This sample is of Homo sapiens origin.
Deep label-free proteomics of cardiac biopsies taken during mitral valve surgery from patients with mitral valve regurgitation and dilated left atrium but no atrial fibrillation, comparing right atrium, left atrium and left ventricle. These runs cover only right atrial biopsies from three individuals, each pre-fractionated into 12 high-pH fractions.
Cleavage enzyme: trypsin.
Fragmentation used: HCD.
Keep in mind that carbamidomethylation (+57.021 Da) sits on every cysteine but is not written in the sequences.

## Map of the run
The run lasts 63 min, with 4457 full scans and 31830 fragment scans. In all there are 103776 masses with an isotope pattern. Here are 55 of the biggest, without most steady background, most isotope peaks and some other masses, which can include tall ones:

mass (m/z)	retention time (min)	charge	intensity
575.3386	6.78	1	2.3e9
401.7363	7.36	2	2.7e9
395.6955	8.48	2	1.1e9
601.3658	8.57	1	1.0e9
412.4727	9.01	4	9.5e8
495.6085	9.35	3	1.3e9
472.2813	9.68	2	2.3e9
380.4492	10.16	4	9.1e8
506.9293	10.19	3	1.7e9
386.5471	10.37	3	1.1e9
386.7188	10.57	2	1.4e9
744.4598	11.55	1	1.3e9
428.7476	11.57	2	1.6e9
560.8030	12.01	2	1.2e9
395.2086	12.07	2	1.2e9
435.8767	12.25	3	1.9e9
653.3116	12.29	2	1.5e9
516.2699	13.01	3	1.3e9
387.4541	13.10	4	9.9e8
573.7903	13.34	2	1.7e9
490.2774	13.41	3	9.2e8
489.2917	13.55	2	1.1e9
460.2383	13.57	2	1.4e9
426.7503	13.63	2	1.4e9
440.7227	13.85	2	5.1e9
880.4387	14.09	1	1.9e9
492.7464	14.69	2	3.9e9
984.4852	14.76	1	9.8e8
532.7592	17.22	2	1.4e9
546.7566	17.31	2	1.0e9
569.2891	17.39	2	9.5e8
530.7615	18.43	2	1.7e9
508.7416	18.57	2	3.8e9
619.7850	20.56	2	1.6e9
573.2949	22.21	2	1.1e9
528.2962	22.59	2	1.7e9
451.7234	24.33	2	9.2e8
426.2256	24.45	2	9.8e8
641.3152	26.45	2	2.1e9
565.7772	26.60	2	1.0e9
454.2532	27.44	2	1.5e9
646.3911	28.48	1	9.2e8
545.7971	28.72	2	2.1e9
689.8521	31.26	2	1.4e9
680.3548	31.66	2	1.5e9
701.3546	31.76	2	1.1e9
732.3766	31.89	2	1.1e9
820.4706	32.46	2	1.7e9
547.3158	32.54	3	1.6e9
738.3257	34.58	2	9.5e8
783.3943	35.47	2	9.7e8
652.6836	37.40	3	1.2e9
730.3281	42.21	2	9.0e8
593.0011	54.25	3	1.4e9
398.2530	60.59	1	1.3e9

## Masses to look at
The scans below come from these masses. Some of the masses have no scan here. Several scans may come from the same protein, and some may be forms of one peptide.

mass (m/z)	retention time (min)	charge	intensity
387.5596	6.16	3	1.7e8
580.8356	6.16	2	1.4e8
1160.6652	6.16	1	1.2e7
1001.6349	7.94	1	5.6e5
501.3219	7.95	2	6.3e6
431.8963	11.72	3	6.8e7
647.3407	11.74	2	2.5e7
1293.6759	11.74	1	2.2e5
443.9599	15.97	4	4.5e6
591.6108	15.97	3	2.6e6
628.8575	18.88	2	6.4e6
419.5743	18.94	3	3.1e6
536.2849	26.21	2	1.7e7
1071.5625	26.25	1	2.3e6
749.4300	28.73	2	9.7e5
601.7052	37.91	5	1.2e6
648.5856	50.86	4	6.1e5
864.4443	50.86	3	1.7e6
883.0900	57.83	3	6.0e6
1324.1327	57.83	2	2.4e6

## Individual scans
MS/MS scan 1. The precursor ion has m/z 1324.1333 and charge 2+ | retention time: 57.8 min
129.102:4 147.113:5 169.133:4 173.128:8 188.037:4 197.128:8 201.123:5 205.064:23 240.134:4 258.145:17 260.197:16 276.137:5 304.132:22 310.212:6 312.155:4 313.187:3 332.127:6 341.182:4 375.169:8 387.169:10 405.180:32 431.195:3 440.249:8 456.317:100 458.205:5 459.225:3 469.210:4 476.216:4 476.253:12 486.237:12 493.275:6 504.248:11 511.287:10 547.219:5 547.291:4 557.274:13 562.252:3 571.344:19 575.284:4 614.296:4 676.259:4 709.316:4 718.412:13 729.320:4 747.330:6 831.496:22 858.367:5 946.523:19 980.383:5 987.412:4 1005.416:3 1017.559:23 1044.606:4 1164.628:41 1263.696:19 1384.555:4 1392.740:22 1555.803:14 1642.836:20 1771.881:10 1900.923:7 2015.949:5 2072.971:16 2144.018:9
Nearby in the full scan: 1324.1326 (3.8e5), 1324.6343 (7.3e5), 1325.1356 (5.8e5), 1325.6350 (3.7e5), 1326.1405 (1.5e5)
What each peak is: 147.11 is y1; 260.20 is y2; 456.32 is y4; 571.34 is y5; 718.41 is y6; 831.50 is y7; 946.52 is y8; 1017.56 is y9; 1164.63 is y10; 1263.70 is y11; 1392.74 is y12; 1555.80 is y13; 1642.84 is y14; 1771.88 is y15; 1900.92 is y16; 2015.95 is y17; 2072.97 is y18; 2144.02 is y19; 201.12 is b2; 258.15 is b3; 405.18 is b4; 504.25 is b5; 575.28 is b6; 747.33 is b8; 1005.42 is b10; 1384.56 is b13; 129.10 is y1-H2O; 240.13 is b3-H2O; 341.18 is b4-CH4SO; 387.17 is b4-H2O; 440.25 is b5-CH4SO; 486.24 is b5-H2O; 511.29 is b6-CH4SO; 557.27 is b6-H2O; 614.30 is b7-H2O; 729.32 is b8-H2O; 858.37 is b9-H2O; 987.41 is b10-H2O; 173.13 is a2; 476.25 is a5; 547.29 is a6; 169.13 is PV-CO internal; 197.13 is PV internal; 205.06 is GM(ox) internal; 304.13 is VGM(ox) internal; 310.21 is PVI internal; 312.16 is DPV internal; 375.17 is GM(ox)VA internal; 459.23 is FDPV internal
Call: TVGM(ox)VAGDEESYEVFADLFDPVIK, near certain, 99%
Source protein: Creatine kinase S-type, mitochondrial (CKMT2, P17540)

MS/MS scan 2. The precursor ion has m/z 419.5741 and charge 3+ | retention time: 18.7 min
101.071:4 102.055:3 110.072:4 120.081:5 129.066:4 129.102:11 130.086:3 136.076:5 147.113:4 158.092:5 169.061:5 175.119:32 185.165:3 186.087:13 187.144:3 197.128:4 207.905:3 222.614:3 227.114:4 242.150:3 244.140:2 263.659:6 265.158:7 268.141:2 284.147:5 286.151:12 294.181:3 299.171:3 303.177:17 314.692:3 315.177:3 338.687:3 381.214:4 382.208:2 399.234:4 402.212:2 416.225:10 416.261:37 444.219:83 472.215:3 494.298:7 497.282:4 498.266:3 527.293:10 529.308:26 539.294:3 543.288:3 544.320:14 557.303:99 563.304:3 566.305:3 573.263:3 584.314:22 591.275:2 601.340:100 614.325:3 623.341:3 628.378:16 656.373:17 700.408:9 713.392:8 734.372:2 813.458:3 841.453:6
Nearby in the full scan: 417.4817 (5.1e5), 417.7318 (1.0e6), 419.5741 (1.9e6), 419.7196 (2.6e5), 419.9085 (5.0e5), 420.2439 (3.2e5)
What each peak is: 175.12 is y1; 303.18 is y2; 416.26 is y3; 544.32 is y4; 601.34 is y5; 700.41 is y6; 244.14 is b2; 315.18 is b3; 158.09 is b3^2; 444.22 is b4; 222.61 is b4^2; 557.30 is b5; 656.37 is b6; 713.39 is b7; 841.45 is b8; 286.15 is y2-NH3; 399.23 is y3-NH3; 527.29 is y4-NH3; 584.31 is y5-NH3; 227.11 is b2-NH3; 539.29 is b5-H2O; 416.23 is a4; 529.31 is a5; 628.38 is a6; 813.46 is a8; 186.09 is GQ internal; 242.15 is QL internal; 299.17 is GQL internal; 101.07 is imm Q; 102.06 is imm E
Call: SRAELVGQLQR, near certain, 99%
Source protein: Phospholysine phosphohistidine inorganic pyrophosphate phosphatase (LHPP, Q9H008)

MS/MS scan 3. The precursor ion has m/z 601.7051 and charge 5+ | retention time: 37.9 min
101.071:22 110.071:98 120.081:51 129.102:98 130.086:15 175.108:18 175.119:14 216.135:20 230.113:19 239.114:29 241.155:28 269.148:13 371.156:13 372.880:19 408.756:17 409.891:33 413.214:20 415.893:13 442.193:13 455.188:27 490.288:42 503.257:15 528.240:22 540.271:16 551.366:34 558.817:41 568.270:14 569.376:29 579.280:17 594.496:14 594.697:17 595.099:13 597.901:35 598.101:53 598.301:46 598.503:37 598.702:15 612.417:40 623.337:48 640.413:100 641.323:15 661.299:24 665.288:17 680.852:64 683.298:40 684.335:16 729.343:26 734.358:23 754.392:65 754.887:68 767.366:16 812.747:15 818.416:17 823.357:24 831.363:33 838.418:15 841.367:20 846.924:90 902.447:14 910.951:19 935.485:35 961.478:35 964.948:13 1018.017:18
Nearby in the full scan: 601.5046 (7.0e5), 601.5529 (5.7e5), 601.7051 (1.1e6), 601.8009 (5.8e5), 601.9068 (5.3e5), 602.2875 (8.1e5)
What each peak is: 175.12 is y1; 408.76 is y7^2; 490.29 is y8^2; 558.82 is y9^2; 372.88 is y9^3; 623.34 is y10^2; 415.89 is y10^3; 680.85 is y11^2; 754.39 is y12^2; 503.26 is y12^3; 818.42 is y13^2; 846.92 is y14^2; 910.95 is y15^2; 961.48 is y16^2; 641.32 is y16^3; 1018.02 is y17^2; 812.75 is y21^3; 239.11 is b2; 455.19 is b4; 568.27 is b5; 683.30 is b6; 841.37 is b8; 838.42 is y14-NH3^2; 902.45 is y15-NH3^2; 665.29 is b6-H2O; 823.36 is b8-H2O; 597.90 is parent-H2O^5; 598.10 is parent-NH3^5; 216.14 is SK internal; 230.11 is TQ internal; 101.07 is imm Q; 110.07 is imm H; 120.08 is imm F; 598.30 is parent-NH3^5 isotope; 598.50 is parent-NH3^5 2nd isotope; 598.70 is parent-NH3^5 3rd isotope
Call: HTTDLDASKITQGQFDEHYVLSSRVR as its M+1 isotope, near certain, 99%
Source protein: Creatine kinase S-type, mitochondrial (CKMT2, P17540)

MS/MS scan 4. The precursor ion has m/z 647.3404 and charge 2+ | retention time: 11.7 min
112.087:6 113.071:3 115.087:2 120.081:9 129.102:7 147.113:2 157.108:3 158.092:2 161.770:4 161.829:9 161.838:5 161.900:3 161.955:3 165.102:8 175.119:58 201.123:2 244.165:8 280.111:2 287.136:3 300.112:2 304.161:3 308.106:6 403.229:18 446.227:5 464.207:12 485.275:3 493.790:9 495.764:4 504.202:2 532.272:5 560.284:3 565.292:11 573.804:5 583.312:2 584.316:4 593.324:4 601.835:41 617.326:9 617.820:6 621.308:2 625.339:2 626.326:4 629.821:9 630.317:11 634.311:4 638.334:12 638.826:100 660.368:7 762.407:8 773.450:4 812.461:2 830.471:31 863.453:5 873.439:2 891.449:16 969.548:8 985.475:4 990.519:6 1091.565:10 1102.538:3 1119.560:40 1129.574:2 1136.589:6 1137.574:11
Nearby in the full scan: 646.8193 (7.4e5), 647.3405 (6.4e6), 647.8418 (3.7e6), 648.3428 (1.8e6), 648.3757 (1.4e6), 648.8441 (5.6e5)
What each peak is: 175.12 is y1; 304.16 is y2; 403.23 is y3; 532.27 is y4; 660.37 is y5; 773.45 is y6; 830.47 is y7; 493.79 is y8^2; 573.80 is y9^2; 308.11 is b2; 464.21 is b3; 634.31 is b5; 762.41 is b6; 891.45 is b7; 446.23 is b7^2; 990.52 is b8; 495.76 is b8^2; 1119.56 is b9; 560.28 is b9^2; 157.11 is y1-H2O; 158.09 is y1-NH3; 287.14 is y2-NH3; 812.46 is y7-H2O; 969.55 is y8-NH3; 485.28 is y8-NH3^2; 1129.57 is y9-NH3; 565.29 is y9-NH3^2; 504.20 is b4-NH3; 873.44 is b7-H2O; 1102.54 is b9-NH3; 280.11 is a2; 863.45 is a7; 1091.57 is a9; 638.33 is parent-H2O^2; 638.83 is parent-NH3^2; 112.09 is imm R-NH3; 120.08 is imm F
Call: FCRGLKEVER, near certain, 99%
Source protein: Creatine kinase S-type, mitochondrial (CKMT2, P17540) (or a close relative)

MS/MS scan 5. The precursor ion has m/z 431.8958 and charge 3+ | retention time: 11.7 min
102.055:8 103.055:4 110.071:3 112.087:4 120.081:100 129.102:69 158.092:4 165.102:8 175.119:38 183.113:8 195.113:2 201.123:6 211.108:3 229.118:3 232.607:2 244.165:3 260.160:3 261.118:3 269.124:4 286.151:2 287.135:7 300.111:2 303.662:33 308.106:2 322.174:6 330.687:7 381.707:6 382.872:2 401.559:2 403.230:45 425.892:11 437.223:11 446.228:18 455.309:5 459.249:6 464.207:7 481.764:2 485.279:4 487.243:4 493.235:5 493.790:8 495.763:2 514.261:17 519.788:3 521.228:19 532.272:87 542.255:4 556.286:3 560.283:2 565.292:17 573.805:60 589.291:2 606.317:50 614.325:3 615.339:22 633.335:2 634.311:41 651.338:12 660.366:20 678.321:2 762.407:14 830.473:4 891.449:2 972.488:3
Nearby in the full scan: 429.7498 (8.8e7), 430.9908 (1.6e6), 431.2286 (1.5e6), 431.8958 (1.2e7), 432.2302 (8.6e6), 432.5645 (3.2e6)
The same neutral mass as scan 4, in a different charge state and at about the same time. The peaks in common include scan 4's b9^2, y1, y3, y4, y5, y7, y8^2 and y9^2.
What each peak is: 175.12 is y1; 403.23 is y3; 532.27 is y4; 660.37 is y5; 330.69 is y5^2; 830.47 is y7; 493.79 is y8^2; 573.81 is y9^2; 382.87 is y9^3; 308.11 is b2; 464.21 is b3; 232.61 is b3^2; 521.23 is b4; 261.12 is b4^2; 634.31 is b5; 762.41 is b6; 381.71 is b6^2; 891.45 is b7; 446.23 is b7^2; 495.76 is b8^2; 560.28 is b9^2; 158.09 is y1-NH3; 286.15 is y2-H2O; 287.14 is y2-NH3; 514.26 is y4-H2O; 322.17 is y5-NH3^2; 485.28 is y8-NH3^2; 565.29 is y9-NH3^2; 437.22 is b7-H2O^2; 493.24 is a4; 606.32 is a5; 425.89 is parent-H2O^3; 201.12 is EV-CO internal; 211.11 is EV-H2O internal; 229.12 is EV internal; 455.31 is RGLK internal; 487.24 is CRGL internal; 102.06 is imm E; 112.09 is imm R-NH3; 120.08 is imm F
Call: FCRGLKEVER, near certain, 99%
Source protein: Creatine kinase S-type, mitochondrial (CKMT2, P17540) (or a close relative)

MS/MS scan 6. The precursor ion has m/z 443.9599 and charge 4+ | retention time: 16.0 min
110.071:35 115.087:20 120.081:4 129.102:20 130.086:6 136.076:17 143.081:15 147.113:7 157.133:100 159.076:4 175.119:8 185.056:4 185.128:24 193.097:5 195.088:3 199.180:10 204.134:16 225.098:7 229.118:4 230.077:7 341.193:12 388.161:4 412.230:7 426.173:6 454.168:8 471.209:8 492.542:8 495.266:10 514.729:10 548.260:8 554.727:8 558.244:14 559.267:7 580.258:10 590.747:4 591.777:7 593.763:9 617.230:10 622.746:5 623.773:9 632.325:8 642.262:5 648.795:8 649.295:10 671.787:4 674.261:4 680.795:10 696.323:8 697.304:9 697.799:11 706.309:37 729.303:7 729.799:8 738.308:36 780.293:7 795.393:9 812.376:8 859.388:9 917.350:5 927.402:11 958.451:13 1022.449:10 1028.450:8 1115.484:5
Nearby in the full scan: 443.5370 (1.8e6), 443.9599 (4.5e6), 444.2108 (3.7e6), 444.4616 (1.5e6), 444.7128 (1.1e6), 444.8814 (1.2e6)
What each peak is: 147.11 is y1; 204.13 is y2; 341.19 is y3; 412.23 is y4; 559.27 is y5; 696.32 is y6; 859.39 is y7; 1022.45 is y8; 580.26 is y9^2; 623.77 is y10^2; 680.80 is y11^2; 738.31 is y12^2; 492.54 is y12^3; 185.13 is b2; 129.10 is y1-H2O; 130.09 is y1-NH3; 495.27 is y5-CH4SO; 632.33 is y6-CH4SO; 795.39 is y7-CH4SO; 958.45 is y8-CH4SO; 548.26 is y9-CH4SO^2; 591.78 is y10-CH4SO^2; 648.80 is y11-CH4SO^2; 671.79 is y11-H2O^2; 706.31 is y12-CH4SO^2; 729.30 is y12-H2O^2; 729.80 is y12-NH3^2; 157.13 is a2; 195.09 is HG internal; 225.10 is SH internal; 229.12 is LN(deam) internal; 230.08 is N(deam)N internal; 388.16 is SHY internal; 454.17 is N(deam)NSH internal; 110.07 is imm H; 136.08 is imm Y; 649.30 is y11-CH4SO^2 isotope
Call: ALLN(deam)NSHYYHM(ox)AHGK, very likely, 90%; alternatively ALLNN(deam)SHYYHM(ox)AHGK, long shot, 10%
The doubt is over which residue is modified.
Source protein: Dihydrolipoyl dehydrogenase, mitochondrial (DLD, P09622)

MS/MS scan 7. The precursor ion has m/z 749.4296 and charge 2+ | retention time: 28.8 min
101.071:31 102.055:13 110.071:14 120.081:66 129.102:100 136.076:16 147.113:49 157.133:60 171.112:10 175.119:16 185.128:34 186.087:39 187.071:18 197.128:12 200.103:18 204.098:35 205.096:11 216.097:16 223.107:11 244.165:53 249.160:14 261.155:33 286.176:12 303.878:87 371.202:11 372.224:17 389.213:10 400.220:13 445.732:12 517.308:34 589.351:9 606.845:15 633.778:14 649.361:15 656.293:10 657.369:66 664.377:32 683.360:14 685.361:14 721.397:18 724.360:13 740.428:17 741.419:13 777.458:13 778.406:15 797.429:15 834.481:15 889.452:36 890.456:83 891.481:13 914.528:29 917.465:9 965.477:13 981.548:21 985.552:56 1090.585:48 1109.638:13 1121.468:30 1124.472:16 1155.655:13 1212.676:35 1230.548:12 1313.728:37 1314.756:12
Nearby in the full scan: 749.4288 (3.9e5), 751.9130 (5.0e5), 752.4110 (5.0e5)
What each peak is: 147.11 is y1; 261.16 is y2; 389.21 is y3; 517.31 is y4; 664.38 is y5; 777.46 is y6; 914.53 is y7; 985.55 is y8; 1155.66 is y10; 1212.68 is y11; 606.85 is y11^2; 1313.73 is y12; 657.37 is y12^2; 185.13 is b2; 286.18 is b3; 400.22 is b5; 721.40 is b8; 834.48 is b9; 981.55 is b10; 1109.64 is b11; 129.10 is y1-H2O; 371.20 is y3-H2O; 157.13 is a2; 372.22 is a5; 740.43 is parent-H2O^2; 171.11 is GI internal; 216.10 is TGG internal; 101.07 is imm Q; 110.07 is imm H; 120.08 is imm F
Call: ALTGGIAHLFKQNK, near certain, 99%
Source protein: Dihydrolipoyl dehydrogenase, mitochondrial (DLD, P09622)

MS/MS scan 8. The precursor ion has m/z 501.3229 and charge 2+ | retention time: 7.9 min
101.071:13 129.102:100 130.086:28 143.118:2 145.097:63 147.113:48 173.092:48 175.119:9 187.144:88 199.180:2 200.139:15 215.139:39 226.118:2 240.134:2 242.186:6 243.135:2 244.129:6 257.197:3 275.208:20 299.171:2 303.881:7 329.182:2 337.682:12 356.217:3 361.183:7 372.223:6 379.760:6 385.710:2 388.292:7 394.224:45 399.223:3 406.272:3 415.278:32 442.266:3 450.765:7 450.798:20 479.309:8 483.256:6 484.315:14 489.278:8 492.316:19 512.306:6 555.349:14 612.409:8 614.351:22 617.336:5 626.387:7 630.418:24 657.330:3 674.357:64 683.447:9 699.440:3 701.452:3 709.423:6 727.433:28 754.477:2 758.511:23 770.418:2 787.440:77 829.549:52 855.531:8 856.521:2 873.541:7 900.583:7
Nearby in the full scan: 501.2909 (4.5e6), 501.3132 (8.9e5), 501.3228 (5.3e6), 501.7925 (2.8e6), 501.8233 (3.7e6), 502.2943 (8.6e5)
What each peak is: 147.11 is y1; 275.21 is y2; 388.29 is y3; 630.42 is y5; 758.51 is y6; 379.76 is y6^2; 829.55 is y7; 415.28 is y7^2; 900.58 is y8; 450.80 is y8^2; 173.09 is b2; 244.13 is b3; 372.22 is b4; 614.35 is b6; 727.43 is b7; 855.53 is b8; 129.10 is y1-H2O; 130.09 is y1-NH3; 257.20 is y2-H2O; 612.41 is y5-H2O; 406.27 is y7-H2O^2; 226.12 is b3-H2O; 483.26 is b5-H2O; 709.42 is b7-H2O; 145.10 is a2; 699.44 is a7; 492.32 is parent-H2O^2; 200.14 is AK internal; 215.14 is EL-CO internal; 242.19 is LK internal; 243.14 is EL internal; 329.18 is AKE internal; 356.22 is ELL internal; 442.27 is AKEL internal; 484.32 is KELL internal
Call: TAAKELLKK, near certain, 99%
Source protein: Isoleucine--tRNA ligase, mitochondrial (IARS2, Q9NSE4)

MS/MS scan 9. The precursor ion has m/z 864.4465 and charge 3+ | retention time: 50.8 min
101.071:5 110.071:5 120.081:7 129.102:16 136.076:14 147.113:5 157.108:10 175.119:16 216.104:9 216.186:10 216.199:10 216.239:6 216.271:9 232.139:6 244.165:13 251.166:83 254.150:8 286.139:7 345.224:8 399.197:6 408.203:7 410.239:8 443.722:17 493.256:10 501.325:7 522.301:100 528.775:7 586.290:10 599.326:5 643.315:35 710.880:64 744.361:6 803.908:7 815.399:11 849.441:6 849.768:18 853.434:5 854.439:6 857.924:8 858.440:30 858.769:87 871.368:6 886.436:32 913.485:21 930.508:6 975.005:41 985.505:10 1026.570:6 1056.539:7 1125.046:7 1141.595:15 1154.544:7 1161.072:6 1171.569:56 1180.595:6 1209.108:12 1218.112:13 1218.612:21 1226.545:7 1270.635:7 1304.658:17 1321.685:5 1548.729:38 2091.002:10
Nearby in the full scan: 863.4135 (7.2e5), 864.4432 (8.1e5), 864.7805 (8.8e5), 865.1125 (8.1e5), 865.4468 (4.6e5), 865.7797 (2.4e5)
What each peak is: 175.12 is y1; 232.14 is y2; 345.22 is y3; 501.33 is y4; 251.17 is y4^2; 930.51 is y8; 522.30 is y9^2; 1321.69 is y11; 710.88 is y12^2; 803.91 is y14^2; 975.01 is y18^2; 1218.11 is y24^2; 643.32 is b7; 744.36 is b8; 815.40 is b9; 408.20 is b9^2; 886.44 is b10; 443.72 is b10^2; 985.51 is b11; 493.26 is b11^2; 1056.54 is b12; 528.78 is b12^2; 1171.57 is b13; 586.29 is b13^2; 1270.64 is b14; 1548.73 is b16; 2091.00 is b21; 1180.60 is b23^2; 1209.11 is b24^2; 157.11 is y1-H2O; 599.33 is y5-NH3; 913.49 is y8-NH3; 1026.57 is y9-NH3; 1141.60 is y10-NH3; 1304.66 is y11-NH3; 399.20 is b9-H2O^2; 1154.54 is b13-NH3; 858.44 is parent-H2O^3; 858.77 is parent-NH3^3; 286.14 is VAD internal; 136.08 is imm Y; 1218.61 is y24^2 isotope
Call: RGTGGVDTAAVADVYDISNIDRIGR, near certain, 99%
Source protein: Creatine kinase S-type, mitochondrial (CKMT2, P17540)

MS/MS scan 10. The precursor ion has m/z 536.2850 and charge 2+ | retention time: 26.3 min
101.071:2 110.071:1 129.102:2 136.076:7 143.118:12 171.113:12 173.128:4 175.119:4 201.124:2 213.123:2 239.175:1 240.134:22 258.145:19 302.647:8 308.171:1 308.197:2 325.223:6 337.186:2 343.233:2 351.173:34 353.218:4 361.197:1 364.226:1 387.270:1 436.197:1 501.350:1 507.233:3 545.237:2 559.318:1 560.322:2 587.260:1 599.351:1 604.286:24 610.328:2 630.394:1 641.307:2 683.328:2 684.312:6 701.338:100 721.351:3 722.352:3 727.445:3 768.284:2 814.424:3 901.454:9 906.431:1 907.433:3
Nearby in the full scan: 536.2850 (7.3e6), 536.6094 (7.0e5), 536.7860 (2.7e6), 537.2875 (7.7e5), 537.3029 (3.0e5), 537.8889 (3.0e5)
What each peak is: 175.12 is y1; 436.20 is y3; 507.23 is y4; 604.29 is y5; 302.65 is y5^2; 701.34 is y6; 351.17 is y6^2; 814.42 is y7; 901.45 is y8; 171.11 is b2; 258.15 is b3; 587.26 is y5-NH3; 683.33 is y6-H2O; 684.31 is y6-NH3; 240.13 is b3-H2O; 353.22 is b4-H2O; 143.12 is a2; 173.13 is LS-CO internal; 201.12 is LS internal; 308.20 is LPP internal
Call: GLSLPPACTR, near certain, 99%
Source protein: Creatine kinase S-type, mitochondrial (CKMT2, P17540) (or a close relative)

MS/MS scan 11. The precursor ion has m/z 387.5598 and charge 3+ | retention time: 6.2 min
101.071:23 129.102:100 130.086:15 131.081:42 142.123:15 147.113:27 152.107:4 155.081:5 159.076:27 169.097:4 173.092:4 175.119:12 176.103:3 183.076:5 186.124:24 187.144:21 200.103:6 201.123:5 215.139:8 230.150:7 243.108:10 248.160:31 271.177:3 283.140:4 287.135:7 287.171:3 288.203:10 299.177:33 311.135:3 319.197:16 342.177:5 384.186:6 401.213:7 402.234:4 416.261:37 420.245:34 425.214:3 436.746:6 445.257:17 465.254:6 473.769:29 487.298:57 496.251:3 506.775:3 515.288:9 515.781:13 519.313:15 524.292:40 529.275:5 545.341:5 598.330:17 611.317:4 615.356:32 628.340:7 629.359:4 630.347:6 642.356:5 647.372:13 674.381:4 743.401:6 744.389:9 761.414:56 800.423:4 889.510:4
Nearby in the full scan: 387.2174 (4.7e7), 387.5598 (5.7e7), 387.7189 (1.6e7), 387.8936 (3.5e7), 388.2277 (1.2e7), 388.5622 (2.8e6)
What each peak is: 147.11 is y1; 248.16 is y2; 319.20 is y3; 420.25 is y4; 519.31 is y5; 647.37 is y6; 761.41 is y7; 889.51 is y8; 445.26 is y8^2; 473.77 is y9^2; 524.29 is y10^2; 215.14 is b2; 642.36 is b6; 129.10 is y1-H2O; 130.09 is y1-NH3; 230.15 is y2-H2O; 402.23 is y4-H2O; 629.36 is y6-H2O; 630.35 is y6-NH3; 743.40 is y7-H2O; 744.39 is y7-NH3; 436.75 is y8-NH3^2; 465.25 is y9-NH3^2; 515.29 is y10-H2O^2; 515.78 is y10-NH3^2; 187.14 is a2; 131.08 is TG-CO internal; 155.08 is TA-H2O internal; 159.08 is TG internal; 173.09 is TA internal; 186.12 is GK internal; 201.12 is VT internal; 243.11 is NQ internal; 287.17 is TGK internal; 342.18 is NQV internal; 401.21 is TGKN internal; 101.07 is imm Q
Call: ITGKNQVTATK, near certain, 99%
Source protein: Dihydrolipoyl dehydrogenase, mitochondrial (DLD, P09622)

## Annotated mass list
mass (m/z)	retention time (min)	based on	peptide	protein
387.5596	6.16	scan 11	ITGKNQVTATK	DLD
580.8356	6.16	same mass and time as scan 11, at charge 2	ITGKNQVTATK	DLD
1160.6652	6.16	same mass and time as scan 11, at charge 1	ITGKNQVTATK	DLD
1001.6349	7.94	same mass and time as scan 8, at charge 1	TAAKELLKK	IARS2
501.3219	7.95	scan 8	TAAKELLKK	IARS2
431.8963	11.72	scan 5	FCRGLKEVER	CKMT2 (or a close relative)
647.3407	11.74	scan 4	FCRGLKEVER	CKMT2 (or a close relative)
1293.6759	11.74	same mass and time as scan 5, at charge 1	FCRGLKEVER	CKMT2 (or a close relative)
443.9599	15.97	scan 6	ALLN(deam)NSHYYHM(ox)AHGK (site uncertain)	DLD
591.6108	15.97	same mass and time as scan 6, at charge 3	ALLN(deam)NSHYYHM(ox)AHGK (site uncertain)	DLD
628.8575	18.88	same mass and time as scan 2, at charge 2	SRAELVGQLQR	LHPP
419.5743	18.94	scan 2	SRAELVGQLQR	LHPP
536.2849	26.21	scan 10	GLSLPPACTR	CKMT2 (or a close relative)
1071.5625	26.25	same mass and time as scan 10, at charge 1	GLSLPPACTR	CKMT2 (or a close relative)
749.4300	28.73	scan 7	ALTGGIAHLFKQNK	DLD
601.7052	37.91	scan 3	HTTDLDASKITQGQFDEHYVLSSRVR as its M+1 isotope	CKMT2
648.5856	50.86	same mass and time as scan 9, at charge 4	RGTGGVDTAAVADVYDISNIDRIGR	CKMT2
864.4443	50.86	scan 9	RGTGGVDTAAVADVYDISNIDRIGR	CKMT2
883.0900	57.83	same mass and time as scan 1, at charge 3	TVGM(ox)VAGDEESYEVFADLFDPVIK	CKMT2
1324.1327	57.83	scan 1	TVGM(ox)VAGDEESYEVFADLFDPVIK	CKMT2

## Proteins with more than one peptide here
- Scans 1, 3, 4, 5, 9 and 10: 5 peptides of Creatine kinase S-type, mitochondrial (CKMT2, P17540). These scans cover residues 105-128, 141-166, 173-182, 287-296 and 354-378 of its 419 residues. 2 of the peptides could also come from a close relative.
- Scans 6, 7 and 11: 3 peptides of Dihydrolipoyl dehydrogenase, mitochondrial (DLD, P09622). These scans cover residues 90-104, 133-146 and 156-166 of its 509 residues.